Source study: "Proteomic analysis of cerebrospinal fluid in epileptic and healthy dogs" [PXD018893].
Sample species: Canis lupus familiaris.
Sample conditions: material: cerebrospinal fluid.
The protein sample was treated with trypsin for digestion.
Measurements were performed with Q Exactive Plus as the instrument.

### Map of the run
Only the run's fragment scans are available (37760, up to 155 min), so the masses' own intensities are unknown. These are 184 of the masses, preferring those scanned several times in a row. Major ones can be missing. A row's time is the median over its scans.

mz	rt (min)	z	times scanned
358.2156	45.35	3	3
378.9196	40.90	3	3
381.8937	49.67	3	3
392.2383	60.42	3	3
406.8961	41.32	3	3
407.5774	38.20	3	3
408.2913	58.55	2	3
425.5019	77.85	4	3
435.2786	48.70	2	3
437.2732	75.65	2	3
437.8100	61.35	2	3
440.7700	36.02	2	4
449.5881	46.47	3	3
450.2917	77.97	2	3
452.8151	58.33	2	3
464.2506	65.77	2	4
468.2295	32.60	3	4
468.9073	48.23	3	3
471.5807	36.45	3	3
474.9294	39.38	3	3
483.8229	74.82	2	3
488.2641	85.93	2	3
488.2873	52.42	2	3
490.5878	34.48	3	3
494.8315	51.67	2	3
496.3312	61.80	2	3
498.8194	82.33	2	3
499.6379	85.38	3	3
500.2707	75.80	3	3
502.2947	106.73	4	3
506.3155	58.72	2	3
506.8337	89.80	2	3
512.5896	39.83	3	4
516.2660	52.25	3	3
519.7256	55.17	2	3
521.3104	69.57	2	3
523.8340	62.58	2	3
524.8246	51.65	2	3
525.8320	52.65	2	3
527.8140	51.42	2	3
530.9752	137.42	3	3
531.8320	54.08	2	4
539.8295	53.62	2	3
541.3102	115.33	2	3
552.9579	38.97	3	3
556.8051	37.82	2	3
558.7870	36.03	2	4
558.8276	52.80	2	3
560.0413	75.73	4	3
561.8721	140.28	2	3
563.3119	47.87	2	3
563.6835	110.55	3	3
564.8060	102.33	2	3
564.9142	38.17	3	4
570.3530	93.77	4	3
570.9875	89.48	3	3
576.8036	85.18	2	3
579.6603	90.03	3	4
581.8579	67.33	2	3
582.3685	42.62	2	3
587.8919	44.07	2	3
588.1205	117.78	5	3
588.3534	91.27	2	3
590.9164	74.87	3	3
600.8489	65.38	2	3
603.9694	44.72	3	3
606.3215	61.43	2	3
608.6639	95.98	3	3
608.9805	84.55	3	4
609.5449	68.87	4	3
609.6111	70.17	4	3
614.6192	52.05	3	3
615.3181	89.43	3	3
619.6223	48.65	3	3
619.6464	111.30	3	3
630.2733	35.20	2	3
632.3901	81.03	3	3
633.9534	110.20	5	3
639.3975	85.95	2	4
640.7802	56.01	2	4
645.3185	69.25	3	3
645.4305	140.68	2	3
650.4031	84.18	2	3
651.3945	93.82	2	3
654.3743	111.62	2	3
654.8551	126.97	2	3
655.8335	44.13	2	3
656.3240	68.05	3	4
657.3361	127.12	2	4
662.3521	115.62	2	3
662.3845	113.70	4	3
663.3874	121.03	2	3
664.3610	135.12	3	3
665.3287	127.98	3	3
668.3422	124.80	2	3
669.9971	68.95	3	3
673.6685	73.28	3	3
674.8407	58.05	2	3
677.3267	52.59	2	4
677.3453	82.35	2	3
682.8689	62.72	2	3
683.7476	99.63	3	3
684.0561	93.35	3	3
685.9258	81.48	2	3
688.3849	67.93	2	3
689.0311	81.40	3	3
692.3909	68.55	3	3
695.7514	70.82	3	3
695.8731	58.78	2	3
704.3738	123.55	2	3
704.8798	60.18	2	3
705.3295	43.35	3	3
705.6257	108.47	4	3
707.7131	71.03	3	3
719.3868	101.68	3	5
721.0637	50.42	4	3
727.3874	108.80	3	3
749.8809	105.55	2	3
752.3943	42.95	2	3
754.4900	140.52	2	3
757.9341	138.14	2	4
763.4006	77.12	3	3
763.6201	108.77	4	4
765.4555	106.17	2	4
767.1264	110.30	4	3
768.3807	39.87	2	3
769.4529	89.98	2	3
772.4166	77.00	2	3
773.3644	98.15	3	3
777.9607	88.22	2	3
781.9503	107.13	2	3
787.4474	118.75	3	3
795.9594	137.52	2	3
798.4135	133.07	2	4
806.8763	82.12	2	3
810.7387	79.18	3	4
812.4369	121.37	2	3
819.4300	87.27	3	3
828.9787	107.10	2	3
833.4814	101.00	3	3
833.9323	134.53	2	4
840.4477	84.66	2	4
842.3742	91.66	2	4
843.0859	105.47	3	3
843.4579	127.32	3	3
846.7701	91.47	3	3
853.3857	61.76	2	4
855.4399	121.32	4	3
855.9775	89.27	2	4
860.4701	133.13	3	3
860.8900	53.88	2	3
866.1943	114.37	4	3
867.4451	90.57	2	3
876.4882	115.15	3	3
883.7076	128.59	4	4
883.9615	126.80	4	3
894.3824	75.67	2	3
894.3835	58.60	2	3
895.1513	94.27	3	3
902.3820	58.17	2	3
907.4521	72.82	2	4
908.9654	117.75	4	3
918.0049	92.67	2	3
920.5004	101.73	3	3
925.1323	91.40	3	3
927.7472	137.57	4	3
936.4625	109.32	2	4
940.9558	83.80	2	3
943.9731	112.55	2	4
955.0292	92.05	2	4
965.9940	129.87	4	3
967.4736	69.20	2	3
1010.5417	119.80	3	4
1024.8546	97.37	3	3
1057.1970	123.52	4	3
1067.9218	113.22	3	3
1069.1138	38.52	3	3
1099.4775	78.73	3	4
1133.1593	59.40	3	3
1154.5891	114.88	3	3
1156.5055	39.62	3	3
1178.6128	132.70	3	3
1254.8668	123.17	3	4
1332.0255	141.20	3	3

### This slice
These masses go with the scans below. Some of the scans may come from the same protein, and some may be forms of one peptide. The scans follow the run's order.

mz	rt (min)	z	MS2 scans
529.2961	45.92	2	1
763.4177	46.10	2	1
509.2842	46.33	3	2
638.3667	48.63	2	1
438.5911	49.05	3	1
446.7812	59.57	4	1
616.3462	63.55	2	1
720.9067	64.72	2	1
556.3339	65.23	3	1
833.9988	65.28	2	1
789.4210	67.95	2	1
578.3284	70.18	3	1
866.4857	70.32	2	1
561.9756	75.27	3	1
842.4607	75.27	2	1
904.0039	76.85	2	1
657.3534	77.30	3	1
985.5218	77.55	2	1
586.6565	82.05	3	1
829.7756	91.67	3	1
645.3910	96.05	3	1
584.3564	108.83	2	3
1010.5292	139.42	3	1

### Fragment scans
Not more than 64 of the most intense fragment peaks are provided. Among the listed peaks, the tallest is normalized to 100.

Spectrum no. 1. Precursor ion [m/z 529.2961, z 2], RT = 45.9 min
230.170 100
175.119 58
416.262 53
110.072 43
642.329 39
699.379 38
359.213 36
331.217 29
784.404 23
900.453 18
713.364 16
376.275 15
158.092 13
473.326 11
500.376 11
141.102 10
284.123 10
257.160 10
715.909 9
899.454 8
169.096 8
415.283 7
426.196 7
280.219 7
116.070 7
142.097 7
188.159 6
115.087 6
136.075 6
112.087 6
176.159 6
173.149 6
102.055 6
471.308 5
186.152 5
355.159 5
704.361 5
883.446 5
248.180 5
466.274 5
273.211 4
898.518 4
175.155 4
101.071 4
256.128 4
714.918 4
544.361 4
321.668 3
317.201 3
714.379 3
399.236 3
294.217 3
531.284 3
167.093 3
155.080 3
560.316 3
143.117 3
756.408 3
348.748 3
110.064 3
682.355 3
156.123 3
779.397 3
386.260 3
What each peak is: 175.12: y1, 416.26: y4, 531.28: y5, 699.38: y7, 359.21: b1, 642.33: b4, 713.36: b5, 784.40: b6, 158.09: y1-NH3, 257.16: y2-NH3, 399.24: y4-NH3, 682.36: y7-NH3, 331.22: a1, 756.41: a6, 141.10: int PA-CO, 169.10: int PA, 284.12: int PAD, 355.16: int PADA, 426.20: int PADAA, 102.06: imm E, 112.09: imm R-NH3, 230.17: tag ion
Call: [TMT6plex]-EPADAAVR - 0.99
Protein: alpha-1,2-Mannosidase (MAN1A1, A0A8C0N380)

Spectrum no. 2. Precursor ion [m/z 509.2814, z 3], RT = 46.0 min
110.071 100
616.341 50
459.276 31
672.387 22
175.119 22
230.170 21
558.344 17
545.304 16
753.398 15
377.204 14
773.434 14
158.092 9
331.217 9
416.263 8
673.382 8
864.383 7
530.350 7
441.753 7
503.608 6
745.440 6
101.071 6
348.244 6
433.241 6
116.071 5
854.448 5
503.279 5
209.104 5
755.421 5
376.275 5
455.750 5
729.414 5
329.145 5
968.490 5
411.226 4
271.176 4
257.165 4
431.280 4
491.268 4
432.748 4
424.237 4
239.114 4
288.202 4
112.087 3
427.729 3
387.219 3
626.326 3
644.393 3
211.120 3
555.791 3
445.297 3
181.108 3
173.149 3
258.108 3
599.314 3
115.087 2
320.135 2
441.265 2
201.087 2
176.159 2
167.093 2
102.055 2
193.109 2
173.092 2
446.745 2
What each peak is: 175.12: y1, 288.20: y2, 416.26: y3, 545.30: y4, 616.34: y5, 753.40: y6, 377.20: y6^2, 854.45: y7, 427.73: y7^2, 968.49: y8, 331.22: b1, 459.28: b2, 558.34: b3, 672.39: b4, 773.43: b5, 455.75: b6^2, 491.27: b7^2, 555.79: b8^2, 158.09: y1-NH3, 271.18: y2-NH3, 599.31: y5-NH3, 441.27: b2-H2O, 755.42: b5-H2O, 446.75: b6-H2O^2, 431.28: a2, 530.35: a3, 644.39: a4, 745.44: a5, 503.28: prec-H2O^3, 503.61: prec-NH3^3, 173.09: int AE-CO, 181.11: int HA-CO, 201.09: int AE, 209.10: int HA, 211.12: int TH-CO, 239.11: int TH, 258.11: int EQ, 329.15: int AEQ, 101.07: imm Q, 102.06: imm E, 110.07: imm H, 112.09: imm R-NH3, 230.17: tag ion
Call: [TMT6plex]-TQVNTHAEQLR - 0.99
Protein: Apolipoprotein A-IV (APOA4, E2RE76)

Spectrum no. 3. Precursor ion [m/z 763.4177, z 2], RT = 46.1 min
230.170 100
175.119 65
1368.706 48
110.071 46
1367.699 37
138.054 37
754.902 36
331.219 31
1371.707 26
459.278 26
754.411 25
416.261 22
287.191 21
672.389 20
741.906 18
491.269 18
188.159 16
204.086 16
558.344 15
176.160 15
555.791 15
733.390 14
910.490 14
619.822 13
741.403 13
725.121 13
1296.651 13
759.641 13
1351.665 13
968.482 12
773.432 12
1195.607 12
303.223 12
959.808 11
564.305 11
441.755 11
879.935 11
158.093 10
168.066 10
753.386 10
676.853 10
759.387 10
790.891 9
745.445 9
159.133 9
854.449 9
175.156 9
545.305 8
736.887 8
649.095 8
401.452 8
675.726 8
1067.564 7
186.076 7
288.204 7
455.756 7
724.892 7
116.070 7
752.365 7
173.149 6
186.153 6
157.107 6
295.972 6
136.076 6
Same neutral mass as scan 2, at another charge and at about the same time. Shared peaks include that scan's b7^2, b8^2, y1, y2, y3, y4, y7 and y8.
What each peak is: 175.12: y1, 288.20: y2, 416.26: y3, 545.31: y4, 854.45: y7, 968.48: y8, 1067.56: y9, 1195.61: y10, 331.22: b1, 459.28: b2, 558.34: b3, 672.39: b4, 773.43: b5, 910.49: b6, 455.76: b6^2, 491.27: b7^2, 555.79: b8^2, 619.82: b9^2, 157.11: y1-H2O, 158.09: y1-NH3, 303.22: a1, 745.45: a5, 754.41: prec-H2O^2, 754.90: prec-NH3^2, 110.07: imm H, 230.17: tag ion
Call: [TMT6plex]-TQVNTHAEQLR - 0.99
Protein: Apolipoprotein A-IV (APOA4, E2RE76)

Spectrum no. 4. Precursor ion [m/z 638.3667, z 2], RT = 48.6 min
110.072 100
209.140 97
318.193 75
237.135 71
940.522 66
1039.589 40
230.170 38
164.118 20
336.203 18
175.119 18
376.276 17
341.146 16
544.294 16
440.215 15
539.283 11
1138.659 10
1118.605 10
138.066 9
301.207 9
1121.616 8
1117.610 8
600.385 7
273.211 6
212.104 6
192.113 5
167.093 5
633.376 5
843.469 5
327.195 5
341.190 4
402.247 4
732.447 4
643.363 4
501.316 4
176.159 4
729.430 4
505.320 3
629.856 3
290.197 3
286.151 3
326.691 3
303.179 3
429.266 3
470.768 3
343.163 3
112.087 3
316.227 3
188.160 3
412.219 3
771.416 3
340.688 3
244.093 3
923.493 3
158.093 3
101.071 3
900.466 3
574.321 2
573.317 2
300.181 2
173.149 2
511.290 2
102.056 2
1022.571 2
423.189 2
What each peak is: 376.28: y1, 505.32: y2, 633.38: y3, 732.45: y4, 301.21: b1, 429.27: b2, 544.29: b3, 643.36: b4, 771.42: b5, 900.47: b6, 273.21: a1, 629.86: prec-NH3^2, 101.07: imm Q, 102.06: imm E, 230.17: tag ion
Call: [TMT6plex]-AQDVQEK[TMT6plex] - 0.85
Protein: Apolipoprotein A-IV (APOA4, E2RE76)

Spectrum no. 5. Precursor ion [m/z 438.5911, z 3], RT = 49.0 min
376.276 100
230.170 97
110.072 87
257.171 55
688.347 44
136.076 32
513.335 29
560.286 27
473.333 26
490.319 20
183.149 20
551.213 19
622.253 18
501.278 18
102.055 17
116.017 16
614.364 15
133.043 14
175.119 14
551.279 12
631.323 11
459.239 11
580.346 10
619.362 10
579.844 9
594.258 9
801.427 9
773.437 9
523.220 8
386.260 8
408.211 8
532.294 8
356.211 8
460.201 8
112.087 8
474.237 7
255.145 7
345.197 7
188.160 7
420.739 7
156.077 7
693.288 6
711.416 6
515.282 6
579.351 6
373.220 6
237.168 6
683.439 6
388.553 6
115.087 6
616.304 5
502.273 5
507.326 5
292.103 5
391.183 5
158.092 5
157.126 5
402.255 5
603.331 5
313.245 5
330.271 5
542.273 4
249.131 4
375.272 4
What each peak is: 376.28: y1, 513.34: y2, 257.17: y2^2, 683.44: y4, 345.20: b1, 459.24: b2, 560.29: b3, 631.32: b4, 688.35: b5, 801.43: b6, 542.27: b3-H2O, 532.29: a3, 603.33: a4, 773.44: a6, 110.07: imm H, 230.17: tag ion
Call: [TMT6plex]-DNTAGLHK[TMT6plex] - 0.99
Protein: Apolipoprotein A-IV (APOA4, E2RE76)

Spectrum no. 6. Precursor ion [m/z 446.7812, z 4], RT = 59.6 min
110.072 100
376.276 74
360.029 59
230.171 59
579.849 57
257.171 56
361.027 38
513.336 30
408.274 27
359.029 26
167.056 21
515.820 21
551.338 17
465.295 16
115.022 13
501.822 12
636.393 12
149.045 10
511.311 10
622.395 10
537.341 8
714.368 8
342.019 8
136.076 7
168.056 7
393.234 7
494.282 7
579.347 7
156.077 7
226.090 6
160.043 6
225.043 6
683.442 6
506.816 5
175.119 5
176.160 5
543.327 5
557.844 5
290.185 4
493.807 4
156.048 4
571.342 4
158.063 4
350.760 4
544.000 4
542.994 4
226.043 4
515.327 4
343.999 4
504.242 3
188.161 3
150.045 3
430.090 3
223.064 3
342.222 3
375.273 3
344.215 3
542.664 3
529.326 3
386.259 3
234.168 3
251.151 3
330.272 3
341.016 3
Compared with scan 5, this peptide measures about 470.34 Da heavier. Shared peaks include scan 5's y1, y2, y2^2 and y4.
What each peak is: 376.28: y1, 513.34: y2, 257.17: y2^2, 683.44: y4, 342.22: y4^2, 350.76: b2^2, 408.27: b3^2, 465.30: b4^2, 515.82: b5^2, 551.34: b6^2, 579.85: b7^2, 636.39: b8^2, 506.82: b5-H2O^2, 251.15: int LH, 110.07: imm H, 230.17: tag ion
Call: [TMT6plex]-LK[TMT6plex]DNTAGLHK[TMT6plex] - 0.99
Protein: Apolipoprotein A-IV (APOA4, E2RE76)

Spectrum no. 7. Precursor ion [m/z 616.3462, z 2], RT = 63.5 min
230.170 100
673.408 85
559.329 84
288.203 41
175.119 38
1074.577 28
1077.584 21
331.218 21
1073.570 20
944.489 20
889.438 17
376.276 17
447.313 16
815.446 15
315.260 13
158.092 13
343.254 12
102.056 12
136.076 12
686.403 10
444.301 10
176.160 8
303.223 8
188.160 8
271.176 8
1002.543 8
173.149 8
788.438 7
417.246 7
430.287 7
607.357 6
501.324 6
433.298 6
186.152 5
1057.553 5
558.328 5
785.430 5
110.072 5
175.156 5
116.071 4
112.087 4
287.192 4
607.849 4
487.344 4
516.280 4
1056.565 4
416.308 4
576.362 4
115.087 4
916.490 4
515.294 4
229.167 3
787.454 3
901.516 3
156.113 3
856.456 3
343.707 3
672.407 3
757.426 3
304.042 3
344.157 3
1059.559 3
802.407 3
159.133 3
What each peak is: 175.12: y1, 288.20: y2, 417.25: y3, 802.41: y7, 889.44: y8, 343.25: b1, 430.29: b2, 501.32: b3, 686.40: b5, 815.45: b6, 944.49: b7, 158.09: y1-NH3, 271.18: y2-NH3, 315.26: a1, 787.45: a6, 916.49: a7, 344.16: int SANA, 102.06: imm E, 112.09: imm R-NH3, 230.17: tag ion
Call: [TMT6plex]-ISANAEELR - 0.99
Protein: Apolipoprotein A-IV (APOA4, E2RE76)
Probable second peptide in the scan: [TMT6plex]-TLDPEAK[TMT6plex] (2+, m/z 616.37): 376.28: y1, 444.30: b2, 447.31: y2, 559.33: b3, 673.41: y4, 788.44: y5, 856.46: b6, 901.52: y6

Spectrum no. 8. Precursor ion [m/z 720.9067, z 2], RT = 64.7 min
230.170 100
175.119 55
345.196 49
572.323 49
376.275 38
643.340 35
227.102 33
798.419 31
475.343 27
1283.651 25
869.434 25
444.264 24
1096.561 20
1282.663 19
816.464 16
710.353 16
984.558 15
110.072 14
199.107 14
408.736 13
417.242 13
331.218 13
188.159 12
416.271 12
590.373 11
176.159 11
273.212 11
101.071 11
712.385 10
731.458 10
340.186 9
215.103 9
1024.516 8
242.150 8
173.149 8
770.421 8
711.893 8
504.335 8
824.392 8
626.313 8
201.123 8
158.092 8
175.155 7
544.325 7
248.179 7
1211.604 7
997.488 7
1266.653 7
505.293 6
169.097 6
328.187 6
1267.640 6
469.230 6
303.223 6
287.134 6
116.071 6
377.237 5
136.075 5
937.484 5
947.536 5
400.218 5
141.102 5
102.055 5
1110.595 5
What each peak is: 376.28: y1, 504.34: y2, 731.46: y4, 947.54: y6, 1110.60: y7, 331.22: b1, 710.35: b4, 824.39: b5, 937.48: b6, 303.22: a1, 711.89: prec-H2O^2, 712.39: prec-NH3^2, 101.07: imm Q, 136.08: imm Y, 230.17: tag ion
Call: [TMT6plex]-TYTDNLQK[TMT6plex] - 0.85
Protein: Apolipoprotein A-IV (APOA4, A0A8P0SHW2)

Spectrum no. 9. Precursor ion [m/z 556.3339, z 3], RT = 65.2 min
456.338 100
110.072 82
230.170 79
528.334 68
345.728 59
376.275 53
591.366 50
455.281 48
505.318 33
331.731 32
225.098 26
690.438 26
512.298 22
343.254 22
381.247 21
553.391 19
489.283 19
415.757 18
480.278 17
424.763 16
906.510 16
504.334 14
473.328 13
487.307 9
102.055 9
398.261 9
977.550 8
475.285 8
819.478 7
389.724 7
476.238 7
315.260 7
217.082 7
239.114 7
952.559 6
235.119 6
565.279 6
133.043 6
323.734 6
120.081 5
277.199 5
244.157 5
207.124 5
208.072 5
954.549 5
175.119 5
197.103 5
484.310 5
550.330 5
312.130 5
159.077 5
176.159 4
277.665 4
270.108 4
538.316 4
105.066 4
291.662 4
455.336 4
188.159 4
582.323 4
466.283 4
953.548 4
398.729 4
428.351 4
What each peak is: 376.28: y1, 504.33: y2, 591.37: y3, 819.48: y5, 906.51: y6, 343.25: b1, 456.34: b2, 553.39: b3, 345.73: b4^2, 381.25: b5^2, 424.76: b6^2, 489.28: b7^2, 487.31: y2-NH3, 244.16: y2-NH3^2, 415.76: b6-H2O^2, 480.28: b7-H2O^2, 315.26: a1, 550.33: prec-H2O^3, 159.08: int AS, 207.12: int PH-CO, 217.08: int SE, 235.12: int PH, 102.06: imm E, 110.07: imm H, 230.17: tag ion
Call: [TMT6plex]-LLPHASEVSQK[TMT6plex] - 0.99
Protein: Apolipoprotein A-IV (APOA4, A0A8P0SHW2)

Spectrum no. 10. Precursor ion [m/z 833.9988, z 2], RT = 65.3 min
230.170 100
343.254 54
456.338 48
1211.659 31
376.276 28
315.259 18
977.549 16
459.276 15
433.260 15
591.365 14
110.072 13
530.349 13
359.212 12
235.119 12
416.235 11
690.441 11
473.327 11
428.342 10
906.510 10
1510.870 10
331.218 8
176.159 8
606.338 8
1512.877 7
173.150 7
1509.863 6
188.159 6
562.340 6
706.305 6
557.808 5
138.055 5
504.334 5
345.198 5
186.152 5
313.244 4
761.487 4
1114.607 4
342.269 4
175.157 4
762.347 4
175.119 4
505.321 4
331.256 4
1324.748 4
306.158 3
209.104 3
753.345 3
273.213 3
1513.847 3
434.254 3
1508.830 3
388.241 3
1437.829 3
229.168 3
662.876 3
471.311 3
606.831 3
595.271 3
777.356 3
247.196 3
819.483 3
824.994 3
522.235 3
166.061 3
The same neutral mass as scan 9, at another charge and at about the same time. The peaks in common include scan 9's b1, b2, y1, y2, y3, y5 and y6.
What each peak is: 376.28: y1, 504.33: y2, 591.37: y3, 819.48: y5, 906.51: y6, 1114.61: y8, 557.81: y8^2, 1211.66: y9, 606.34: y9^2, 1324.75: y10, 662.88: y10^2, 343.25: b1, 456.34: b2, 761.49: b5, 315.26: a1, 428.34: a2, 824.99: prec-H2O^2, 209.10: int HA, 235.12: int PH, 306.16: int PHA, 522.24: int PHASE, 110.07: imm H, 230.17: tag ion
Call: [TMT6plex]-LLPHASEVSQK[TMT6plex] - 0.99
Protein: Apolipoprotein A-IV (APOA4, A0A8P0SHW2)

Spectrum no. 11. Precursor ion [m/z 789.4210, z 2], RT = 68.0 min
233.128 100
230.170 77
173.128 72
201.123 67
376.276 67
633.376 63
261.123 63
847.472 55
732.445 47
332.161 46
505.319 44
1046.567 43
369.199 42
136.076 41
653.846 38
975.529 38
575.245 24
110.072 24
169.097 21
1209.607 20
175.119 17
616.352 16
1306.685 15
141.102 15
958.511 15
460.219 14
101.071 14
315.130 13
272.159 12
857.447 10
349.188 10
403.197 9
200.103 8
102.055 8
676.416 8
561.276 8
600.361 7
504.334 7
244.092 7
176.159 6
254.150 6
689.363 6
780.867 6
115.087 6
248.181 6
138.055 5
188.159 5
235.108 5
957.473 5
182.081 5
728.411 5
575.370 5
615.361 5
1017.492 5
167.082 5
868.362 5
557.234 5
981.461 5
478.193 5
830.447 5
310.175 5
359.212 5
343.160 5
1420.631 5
Against scan 4, this peptide measures about 302.11 Da heavier. Shared peaks include that scan's y1, y2, y3 and y4.
What each peak is: 376.28: y1, 505.32: y2, 633.38: y3, 732.45: y4, 847.47: y5, 975.53: y6, 1046.57: y7, 1306.69: y9, 653.85: y9^2, 689.36: y10^2, 201.12: b2, 272.16: b3, 615.36: y3-H2O, 616.35: y3-NH3, 830.45: y5-NH3, 958.51: y6-NH3, 254.15: b3-H2O, 173.13: a2, 141.10: int AP-CO, 169.10: int AP, 200.10: int AQ, 233.13: int PY-CO, 235.11: int YA, 244.09: int QD, 261.12: int PY, 315.13: int AQD, 332.16: int APY, 343.16: int QDV, 403.20: int APYA, 460.22: int PYAQ, 478.19: int YAQD, 575.25: int PYAQD, 101.07: imm Q, 102.06: imm E, 136.08: imm Y, 230.17: tag ion
Call: SLAPYAQDVQEK[TMT6plex] - 0.99
Protein: Apolipoprotein A-IV (APOA4, E2RE76)

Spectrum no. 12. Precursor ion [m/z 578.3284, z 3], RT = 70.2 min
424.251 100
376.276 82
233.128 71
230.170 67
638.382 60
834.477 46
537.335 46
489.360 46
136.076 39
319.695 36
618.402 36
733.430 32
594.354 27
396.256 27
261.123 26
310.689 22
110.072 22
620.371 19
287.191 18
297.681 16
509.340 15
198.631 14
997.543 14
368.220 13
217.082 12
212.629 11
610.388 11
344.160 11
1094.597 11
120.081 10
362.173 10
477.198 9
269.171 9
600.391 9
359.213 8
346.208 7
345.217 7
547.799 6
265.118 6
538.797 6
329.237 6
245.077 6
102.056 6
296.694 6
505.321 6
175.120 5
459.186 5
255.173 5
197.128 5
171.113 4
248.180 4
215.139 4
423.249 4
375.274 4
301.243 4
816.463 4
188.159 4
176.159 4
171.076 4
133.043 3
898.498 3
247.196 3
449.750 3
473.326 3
What each peak is: 376.28: y1, 489.36: y2, 618.40: y3, 733.43: y4, 834.48: y5, 997.54: y6, 1094.60: y7, 547.80: y7^2, 287.19: b1, 424.25: b2, 212.63: b2^2, 537.34: b3, 269.17: b3^2, 638.38: b4, 319.70: b4^2, 368.22: b5^2, 898.50: b6, 449.75: b6^2, 600.39: y3-H2O, 816.46: y5-H2O, 538.80: y7-H2O^2, 620.37: b4-H2O, 310.69: b4-H2O^2, 359.21: b5-H2O^2, 396.26: a2, 509.34: a3, 610.39: a4, 197.13: int LT-H2O, 215.14: int LT, 217.08: int TD, 233.13: int PY-CO, 245.08: int DE, 261.12: int PY, 265.12: int YT, 344.16: int TPY-H2O, 362.17: int TPY, 477.20: int PYTD, 102.06: imm E, 110.07: imm H, 136.08: imm Y, 230.17: tag ion
Call: [TMT6plex]-GHLTPYTDELK[TMT6plex] as its M+1 isotope - 0.99
Protein: Apolipoprotein A-IV (APOA4, E2RE76)

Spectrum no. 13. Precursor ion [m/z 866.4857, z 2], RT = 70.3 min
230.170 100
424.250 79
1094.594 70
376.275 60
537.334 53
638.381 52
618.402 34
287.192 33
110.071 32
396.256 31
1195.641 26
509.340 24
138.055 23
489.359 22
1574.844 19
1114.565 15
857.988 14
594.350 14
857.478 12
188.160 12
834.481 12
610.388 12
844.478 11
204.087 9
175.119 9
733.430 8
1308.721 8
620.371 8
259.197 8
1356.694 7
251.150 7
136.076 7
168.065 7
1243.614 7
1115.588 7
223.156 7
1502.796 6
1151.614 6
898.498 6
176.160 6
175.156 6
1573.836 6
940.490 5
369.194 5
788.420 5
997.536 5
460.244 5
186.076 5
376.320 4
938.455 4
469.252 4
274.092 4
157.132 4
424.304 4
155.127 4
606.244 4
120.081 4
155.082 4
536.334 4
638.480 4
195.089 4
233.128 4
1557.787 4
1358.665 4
What each peak is: 376.28: y1, 489.36: y2, 618.40: y3, 733.43: y4, 834.48: y5, 997.54: y6, 1094.59: y7, 1195.64: y8, 1308.72: y9, 287.19: b1, 424.25: b2, 537.33: b3, 638.38: b4, 898.50: b6, 1114.57: b8, 1243.61: b9, 1356.69: b10, 620.37: b4-H2O, 259.20: a1, 396.26: a2, 509.34: a3, 610.39: a4, 857.48: prec-H2O^2, 223.16: int HL-CO, 251.15: int HL, 606.24: int PYTDE, 110.07: imm H, 136.08: imm Y, 230.17: tag ion
Call: [TMT6plex]-GHLTPYTDELK[TMT6plex] - 0.99
Protein: Apolipoprotein A-IV (APOA4, E2RE76)

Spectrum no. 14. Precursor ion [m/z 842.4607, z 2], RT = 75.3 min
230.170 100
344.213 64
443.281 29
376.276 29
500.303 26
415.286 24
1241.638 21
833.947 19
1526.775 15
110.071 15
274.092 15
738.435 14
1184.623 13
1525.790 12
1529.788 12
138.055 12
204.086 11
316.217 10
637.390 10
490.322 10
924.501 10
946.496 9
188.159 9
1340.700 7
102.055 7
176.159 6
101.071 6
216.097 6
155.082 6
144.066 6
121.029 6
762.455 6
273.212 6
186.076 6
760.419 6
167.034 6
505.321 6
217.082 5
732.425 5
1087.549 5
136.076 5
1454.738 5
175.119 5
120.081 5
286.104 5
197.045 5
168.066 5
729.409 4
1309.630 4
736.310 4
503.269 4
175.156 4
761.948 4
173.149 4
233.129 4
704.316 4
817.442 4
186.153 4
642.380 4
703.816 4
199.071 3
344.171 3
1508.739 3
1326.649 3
What each peak is: 376.28: y1, 490.32: y2, 637.39: y3, 738.44: y4, 924.50: y6, 1184.62: y8, 1241.64: y9, 1340.70: y10, 344.21: b1, 443.28: b2, 500.30: b3, 760.42: b5, 817.44: b6, 316.22: a1, 415.29: a2, 732.43: a5, 833.95: prec-NH3^2, 155.08: int GP, 102.06: imm E, 120.08: imm F, 136.08: imm Y, 230.17: tag ion
Call: [TMT6plex]-NVGPYGETFNK[TMT6plex] - 0.99
Protein: Apolipoprotein A-IV (APOA4, E2RE76)

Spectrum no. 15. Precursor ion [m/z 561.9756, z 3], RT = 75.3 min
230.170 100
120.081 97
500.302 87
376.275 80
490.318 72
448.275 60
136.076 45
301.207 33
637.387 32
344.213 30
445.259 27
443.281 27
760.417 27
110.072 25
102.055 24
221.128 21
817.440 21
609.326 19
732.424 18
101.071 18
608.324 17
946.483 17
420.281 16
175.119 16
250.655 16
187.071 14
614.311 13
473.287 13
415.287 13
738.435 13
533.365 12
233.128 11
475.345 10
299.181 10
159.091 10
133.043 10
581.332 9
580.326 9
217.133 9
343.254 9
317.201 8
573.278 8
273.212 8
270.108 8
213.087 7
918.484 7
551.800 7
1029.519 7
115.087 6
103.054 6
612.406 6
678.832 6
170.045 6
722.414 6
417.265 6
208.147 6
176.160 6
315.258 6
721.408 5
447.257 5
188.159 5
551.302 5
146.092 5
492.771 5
Same neutral mass as scan 14, in a different charge state and at about the same time. The peaks in common include that scan's b2, b3, b5, b6, y1, y2, y3 and y4.
What each peak is: 376.28: y1, 490.32: y2, 637.39: y3, 738.44: y4, 344.21: b1, 443.28: b2, 500.30: b3, 760.42: b5, 817.44: b6, 946.48: b7, 473.29: y2-NH3, 721.41: y4-NH3, 580.33: b4-NH3, 1029.52: b8-H2O, 415.29: a2, 732.42: a5, 918.48: a7, 187.07: int GE, 102.06: imm E, 120.08: imm F, 136.08: imm Y, 230.17: tag ion
Call: [TMT6plex]-NVGPYGETFNK[TMT6plex] - 0.99
Protein: Apolipoprotein A-IV (APOA4, E2RE76)

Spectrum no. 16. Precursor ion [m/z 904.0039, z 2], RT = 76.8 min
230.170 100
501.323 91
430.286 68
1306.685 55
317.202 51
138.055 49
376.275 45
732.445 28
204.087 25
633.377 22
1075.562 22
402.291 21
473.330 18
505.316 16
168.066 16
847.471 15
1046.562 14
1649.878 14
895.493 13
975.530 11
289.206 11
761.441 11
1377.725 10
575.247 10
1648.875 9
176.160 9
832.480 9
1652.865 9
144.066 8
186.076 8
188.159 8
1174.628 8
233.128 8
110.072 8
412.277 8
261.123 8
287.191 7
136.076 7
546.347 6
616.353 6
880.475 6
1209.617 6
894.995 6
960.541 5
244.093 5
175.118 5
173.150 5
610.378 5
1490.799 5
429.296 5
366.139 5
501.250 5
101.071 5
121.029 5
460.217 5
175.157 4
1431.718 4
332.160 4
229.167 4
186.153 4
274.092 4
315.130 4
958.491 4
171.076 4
Relative to scan 11, this peptide measures about 229.17 Da heavier. Recurring here: that scan's y1, y2, y3, y4, y5, y6, y7 and y9. Moved by the same mass: scan 11's b2 to 430.29, b3 to 501.32.
What each peak is: 376.28: y1, 505.32: y2, 633.38: y3, 732.45: y4, 847.47: y5, 975.53: y6, 1046.56: y7, 1306.69: y9, 1377.73: y10, 1490.80: y11, 317.20: b1, 430.29: b2, 501.32: b3, 761.44: b5, 832.48: b6, 960.54: b7, 1075.56: b8, 1174.63: b9, 1431.72: b11, 616.35: y3-NH3, 412.28: b2-H2O, 289.21: a1, 402.29: a2, 473.33: a3, 895.00: prec-H2O^2, 895.49: prec-NH3^2, 233.13: int PY-CO, 244.09: int QD, 261.12: int PY, 315.13: int AQD, 332.16: int APY, 460.22: int PYAQ, 575.25: int PYAQD, 101.07: imm Q, 136.08: imm Y, 230.17: tag ion
Call: [TMT6plex]-SLAPYAQDVQEK[TMT6plex] - 0.99
Protein: Apolipoprotein A-IV (APOA4, E2RE76)

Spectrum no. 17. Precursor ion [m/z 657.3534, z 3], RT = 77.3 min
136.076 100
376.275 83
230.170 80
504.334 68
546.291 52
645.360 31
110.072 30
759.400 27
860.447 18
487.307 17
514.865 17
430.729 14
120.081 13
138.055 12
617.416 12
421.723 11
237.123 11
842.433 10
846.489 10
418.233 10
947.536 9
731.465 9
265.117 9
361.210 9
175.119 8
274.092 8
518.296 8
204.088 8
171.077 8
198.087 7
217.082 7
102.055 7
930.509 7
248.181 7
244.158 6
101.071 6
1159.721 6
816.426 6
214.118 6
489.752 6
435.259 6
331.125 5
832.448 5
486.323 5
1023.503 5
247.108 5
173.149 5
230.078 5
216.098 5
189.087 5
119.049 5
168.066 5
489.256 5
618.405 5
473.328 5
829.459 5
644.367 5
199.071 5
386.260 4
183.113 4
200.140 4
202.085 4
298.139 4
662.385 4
Against scan 8, the neutral mass is about 529.24 Da heavier. Shared peaks include scan 8's y1, y2, y4 and y6. Shifted by that mass: scan 8's b1 to 860.45 (b6 here).
What each peak is: 376.28: y1, 504.33: y2, 617.42: y3, 731.47: y4, 846.49: y5, 947.54: y6, 361.21: b1, 418.23: b2, 546.29: b3, 645.36: b4, 759.40: b5, 860.45: b6, 1023.50: b7, 486.32: y2-H2O, 487.31: y2-NH3, 244.16: y2-NH3^2, 829.46: y5-NH3, 930.51: y6-NH3, 842.43: b6-H2O, 518.30: a3, 189.09: int TD-CO, 198.09: int NT-H2O, 199.07: int TD-H2O, 214.12: int VN, 216.10: int NT, 217.08: int TD, 230.08: int DN, 237.12: int TY-CO, 247.11: int TY-H2O, 265.12: int TY, 331.13: int TDN, 101.07: imm Q, 136.08: imm Y, 230.17: tag ion
Call: [TMT6plex]-MGQVNTYTDNLQK[TMT6plex] - 0.99
Protein: Apolipoprotein A-IV (APOA4, A0A8P0SHW2)

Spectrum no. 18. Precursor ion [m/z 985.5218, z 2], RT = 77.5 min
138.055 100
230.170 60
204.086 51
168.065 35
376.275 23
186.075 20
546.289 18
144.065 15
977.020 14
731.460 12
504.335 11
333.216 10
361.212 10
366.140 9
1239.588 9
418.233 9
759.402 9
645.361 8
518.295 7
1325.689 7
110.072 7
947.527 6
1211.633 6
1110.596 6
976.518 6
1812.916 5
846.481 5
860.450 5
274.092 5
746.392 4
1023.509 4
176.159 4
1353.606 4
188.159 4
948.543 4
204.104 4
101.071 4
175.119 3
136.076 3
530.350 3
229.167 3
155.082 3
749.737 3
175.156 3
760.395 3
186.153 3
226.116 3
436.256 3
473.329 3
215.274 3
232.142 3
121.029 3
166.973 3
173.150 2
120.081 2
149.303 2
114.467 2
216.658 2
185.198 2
Same neutral mass as scan 17, in a different charge state and at about the same time. Recurring here: scan 17's b5, b6, b7, y1, y2, y4, y5 and y6.
What each peak is: 376.28: y1, 504.34: y2, 731.46: y4, 846.48: y5, 947.53: y6, 1110.60: y7, 1211.63: y8, 1325.69: y9, 361.21: b1, 418.23: b2, 546.29: b3, 645.36: b4, 759.40: b5, 860.45: b6, 1023.51: b7, 1239.59: b9, 333.22: a1, 518.30: a3, 976.52: prec-H2O^2, 977.02: prec-NH3^2, 101.07: imm Q, 136.08: imm Y, 230.17: tag ion
Call: [TMT6plex]-MGQVNTYTDNLQK[TMT6plex] - 0.99
Protein: Apolipoprotein A-IV (APOA4, A0A8P0SHW2)

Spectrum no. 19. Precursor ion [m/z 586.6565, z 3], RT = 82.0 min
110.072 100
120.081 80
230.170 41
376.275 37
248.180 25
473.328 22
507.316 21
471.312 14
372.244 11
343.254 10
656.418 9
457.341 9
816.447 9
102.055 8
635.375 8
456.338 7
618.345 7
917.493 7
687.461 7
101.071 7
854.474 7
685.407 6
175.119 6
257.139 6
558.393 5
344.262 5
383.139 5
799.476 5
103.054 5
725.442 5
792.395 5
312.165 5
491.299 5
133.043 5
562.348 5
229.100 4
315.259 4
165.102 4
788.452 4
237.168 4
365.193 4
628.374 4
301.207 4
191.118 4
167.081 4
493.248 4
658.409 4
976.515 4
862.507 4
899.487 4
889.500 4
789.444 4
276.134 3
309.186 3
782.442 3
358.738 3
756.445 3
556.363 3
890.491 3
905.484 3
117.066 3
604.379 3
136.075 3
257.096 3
What each peak is: 376.28: y1, 507.32: y2, 635.38: y3, 782.44: y4, 365.19: b3, 493.25: b4, 792.40: b7, 905.48: b8, 976.52: b9, 618.35: y3-NH3, 276.13: int FQ, 101.07: imm Q, 102.06: imm E, 110.07: imm H, 120.08: imm F, 230.17: tag ion
Call: LNHQLEGLAFQMK[TMT6plex] - 0.99
Protein: Apolipoprotein A-IV (APOA4, E2RE76)

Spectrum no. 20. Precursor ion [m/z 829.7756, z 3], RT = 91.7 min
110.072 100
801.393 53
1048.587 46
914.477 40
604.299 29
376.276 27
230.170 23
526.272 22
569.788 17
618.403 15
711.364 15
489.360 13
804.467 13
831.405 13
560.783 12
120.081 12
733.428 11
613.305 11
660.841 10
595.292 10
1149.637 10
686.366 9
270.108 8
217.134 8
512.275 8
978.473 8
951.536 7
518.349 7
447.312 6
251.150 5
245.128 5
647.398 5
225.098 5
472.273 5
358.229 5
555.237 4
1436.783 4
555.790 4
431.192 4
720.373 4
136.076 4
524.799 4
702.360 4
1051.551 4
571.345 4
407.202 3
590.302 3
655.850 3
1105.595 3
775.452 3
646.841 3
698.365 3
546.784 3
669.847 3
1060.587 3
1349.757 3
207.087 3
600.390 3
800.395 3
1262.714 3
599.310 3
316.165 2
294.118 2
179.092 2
What each peak is: 376.28: y1, 489.36: y2, 618.40: y3, 733.43: y4, 804.47: y5, 951.54: y6, 1048.59: y7, 524.80: y7^2, 1149.64: y8, 1262.71: y9, 1349.76: y10, 1436.78: y11, 358.23: b1, 472.27: b2, 571.35: b3, 686.37: b4, 801.39: b5, 914.48: b6, 526.27: b7^2, 569.79: b8^2, 613.31: b9^2, 669.85: b10^2, 720.37: b11^2, 600.39: y3-H2O, 560.78: b8-H2O^2, 604.30: b9-H2O^2, 660.84: b10-H2O^2, 711.36: b11-H2O^2, 207.09: int HS-H2O, 217.13: int PF-CO, 225.10: int HS, 245.13: int PF, 251.15: int LH, 316.17: int PFA, 431.19: int PFAD, 110.07: imm H, 120.08: imm F, 230.17: tag ion
Call: [TMT6plex]-QNVDDLHSSLTPFADELK[TMT6plex] - 0.99
Protein: Apolipoprotein A-IV (APOA4, E2RE76)

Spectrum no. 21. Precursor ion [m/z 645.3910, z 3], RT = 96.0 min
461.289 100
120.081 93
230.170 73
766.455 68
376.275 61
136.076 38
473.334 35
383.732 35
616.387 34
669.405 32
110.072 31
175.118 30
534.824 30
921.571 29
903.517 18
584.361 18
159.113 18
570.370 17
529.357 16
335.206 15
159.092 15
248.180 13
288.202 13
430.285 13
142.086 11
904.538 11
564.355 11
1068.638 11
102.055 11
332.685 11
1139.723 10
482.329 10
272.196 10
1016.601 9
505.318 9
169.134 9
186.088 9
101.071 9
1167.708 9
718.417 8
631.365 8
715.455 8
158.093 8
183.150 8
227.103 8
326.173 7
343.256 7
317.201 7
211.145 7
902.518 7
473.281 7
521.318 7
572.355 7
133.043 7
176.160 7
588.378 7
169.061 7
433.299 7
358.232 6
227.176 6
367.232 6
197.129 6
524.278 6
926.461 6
What each peak is: 175.12: y1, 473.28: y5, 572.36: y6, 669.41: y7, 335.21: y7^2, 766.46: y8, 383.73: y8^2, 921.57: b6, 461.29: b6^2, 1068.64: b7, 534.82: b7^2, 1167.71: b8, 584.36: b8^2, 158.09: y1-NH3, 482.33: b2-NH3, 904.54: b6-NH3, 169.13: int VP-CO, 183.15: int LP-CO, 197.13: int VP, 211.15: int LP, 326.17: int PLD, 120.08: imm F, 230.17: tag ion
Call: [TMT6plex]-RLPPLDFVPPVGAVAR as its M+1 isotope - 0.90
Protein: alpha-1,2-Mannosidase (MAN1A1, A0A8C0N380)

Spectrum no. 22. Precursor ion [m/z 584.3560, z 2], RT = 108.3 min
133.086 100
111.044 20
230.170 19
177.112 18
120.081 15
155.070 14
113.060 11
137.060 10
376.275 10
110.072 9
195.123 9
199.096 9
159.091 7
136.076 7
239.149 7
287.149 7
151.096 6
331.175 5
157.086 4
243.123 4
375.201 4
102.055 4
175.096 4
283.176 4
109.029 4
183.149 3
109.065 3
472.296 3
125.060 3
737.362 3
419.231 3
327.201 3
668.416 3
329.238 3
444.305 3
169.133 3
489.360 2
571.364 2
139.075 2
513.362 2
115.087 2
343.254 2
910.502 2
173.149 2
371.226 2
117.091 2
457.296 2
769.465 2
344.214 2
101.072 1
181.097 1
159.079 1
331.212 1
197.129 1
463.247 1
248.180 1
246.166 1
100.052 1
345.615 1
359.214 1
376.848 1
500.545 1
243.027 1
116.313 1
What each peak is: none made
Call: unidentified

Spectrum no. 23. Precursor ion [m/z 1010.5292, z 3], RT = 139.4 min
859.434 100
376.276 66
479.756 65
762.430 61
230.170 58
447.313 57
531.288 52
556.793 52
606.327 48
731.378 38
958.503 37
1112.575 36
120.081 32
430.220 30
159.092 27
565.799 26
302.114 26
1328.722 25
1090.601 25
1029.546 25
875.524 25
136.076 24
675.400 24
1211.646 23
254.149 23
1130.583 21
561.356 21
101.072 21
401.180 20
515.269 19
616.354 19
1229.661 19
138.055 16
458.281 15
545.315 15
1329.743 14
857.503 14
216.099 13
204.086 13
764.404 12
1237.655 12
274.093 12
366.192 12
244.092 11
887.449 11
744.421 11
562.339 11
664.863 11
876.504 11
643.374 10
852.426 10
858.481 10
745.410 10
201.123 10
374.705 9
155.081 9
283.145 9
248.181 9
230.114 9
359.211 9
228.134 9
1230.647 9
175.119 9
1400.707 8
What each peak is: 376.28: y1, 447.31: y2, 561.36: y3, 675.40: y4, 762.43: y5, 875.52: y6, 1090.60: y8, 1237.66: y9, 359.21: b1, 458.28: b2, 545.32: b3, 616.35: b4, 731.38: b5, 859.43: b6, 958.50: b7, 1029.55: b8, 1130.58: b9, 1229.66: b10, 1328.72: b11, 744.42: y5-H2O, 745.41: y5-NH3, 857.50: y6-H2O, 858.48: y6-NH3, 1112.58: b9-H2O, 1211.65: b10-H2O, 201.12: int TV, 216.10: int SQ, 228.13: int QV, 244.09: int DQ, 302.11: int WD, 401.18: int VWD, 101.07: imm Q, 120.08: imm F, 136.08: imm Y, 159.09: imm W, 230.17: tag ion
Call: [TMT6plex]-EVSADQVATVVWDYFSQLSNNAK[TMT6plex] - 0.99
Protein: Apolipoprotein A-IV (APOA4, E2RE76)

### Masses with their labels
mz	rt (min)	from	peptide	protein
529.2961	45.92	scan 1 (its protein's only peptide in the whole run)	[TMT6plex]-EPADAAVR	MAN1A1 (rests on one peptide)
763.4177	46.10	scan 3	[TMT6plex]-TQVNTHAEQLR	APOA4
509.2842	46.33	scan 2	[TMT6plex]-TQVNTHAEQLR	APOA4
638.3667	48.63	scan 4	[TMT6plex]-AQDVQEK[TMT6plex]	APOA4
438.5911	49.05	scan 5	[TMT6plex]-DNTAGLHK[TMT6plex]	APOA4
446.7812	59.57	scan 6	[TMT6plex]-LK[TMT6plex]DNTAGLHK[TMT6plex]	APOA4
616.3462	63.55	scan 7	[TMT6plex]-ISANAEELR	APOA4
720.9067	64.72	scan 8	[TMT6plex]-TYTDNLQK[TMT6plex]	APOA4
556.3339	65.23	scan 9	[TMT6plex]-LLPHASEVSQK[TMT6plex]	APOA4
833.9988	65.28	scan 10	[TMT6plex]-LLPHASEVSQK[TMT6plex]	APOA4
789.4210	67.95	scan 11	SLAPYAQDVQEK[TMT6plex]	APOA4
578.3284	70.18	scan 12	[TMT6plex]-GHLTPYTDELK[TMT6plex] as its M+1 isotope	APOA4
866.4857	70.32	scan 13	[TMT6plex]-GHLTPYTDELK[TMT6plex]	APOA4
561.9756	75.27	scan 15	[TMT6plex]-NVGPYGETFNK[TMT6plex]	APOA4
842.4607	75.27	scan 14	[TMT6plex]-NVGPYGETFNK[TMT6plex]	APOA4
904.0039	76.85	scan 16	[TMT6plex]-SLAPYAQDVQEK[TMT6plex]	APOA4
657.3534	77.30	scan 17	[TMT6plex]-MGQVNTYTDNLQK[TMT6plex]	APOA4
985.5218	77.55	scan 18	[TMT6plex]-MGQVNTYTDNLQK[TMT6plex]	APOA4
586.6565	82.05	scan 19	LNHQLEGLAFQMK[TMT6plex]	APOA4
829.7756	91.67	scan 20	[TMT6plex]-QNVDDLHSSLTPFADELK[TMT6plex]	APOA4
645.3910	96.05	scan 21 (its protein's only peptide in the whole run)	[TMT6plex]-RLPPLDFVPPVGAVAR as its M+1 isotope	MAN1A1 (rests on one peptide)
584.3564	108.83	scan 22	no label	-
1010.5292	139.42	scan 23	[TMT6plex]-EVSADQVATVVWDYFSQLSNNAK[TMT6plex]	APOA4

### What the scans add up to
- Scans 1 and 21: 2 peptides of alpha-1,2-Mannosidase (MAN1A1, A0A8C0N380). These scans cover residues 291-314 of its 774 residues.
- Scans 2, 3, 4, 5, 6, 7, 11, 12, 13, 14, 15, 16, 19, 20 and 23: 11 peptides of Apolipoprotein A-IV (APOA4, E2RE76). These scans cover residues 21-43, 138-148, 164-181, 193-203, 216-240, 250-258, 272-281 and 300-310 of its 378 residues.
- Scans 8, 9, 10, 17 and 18: 3 peptides of Apolipoprotein A-IV (APOA4, A0A8P0SHW2). These scans cover residues 66-78 and 113-123 of its 402 residues.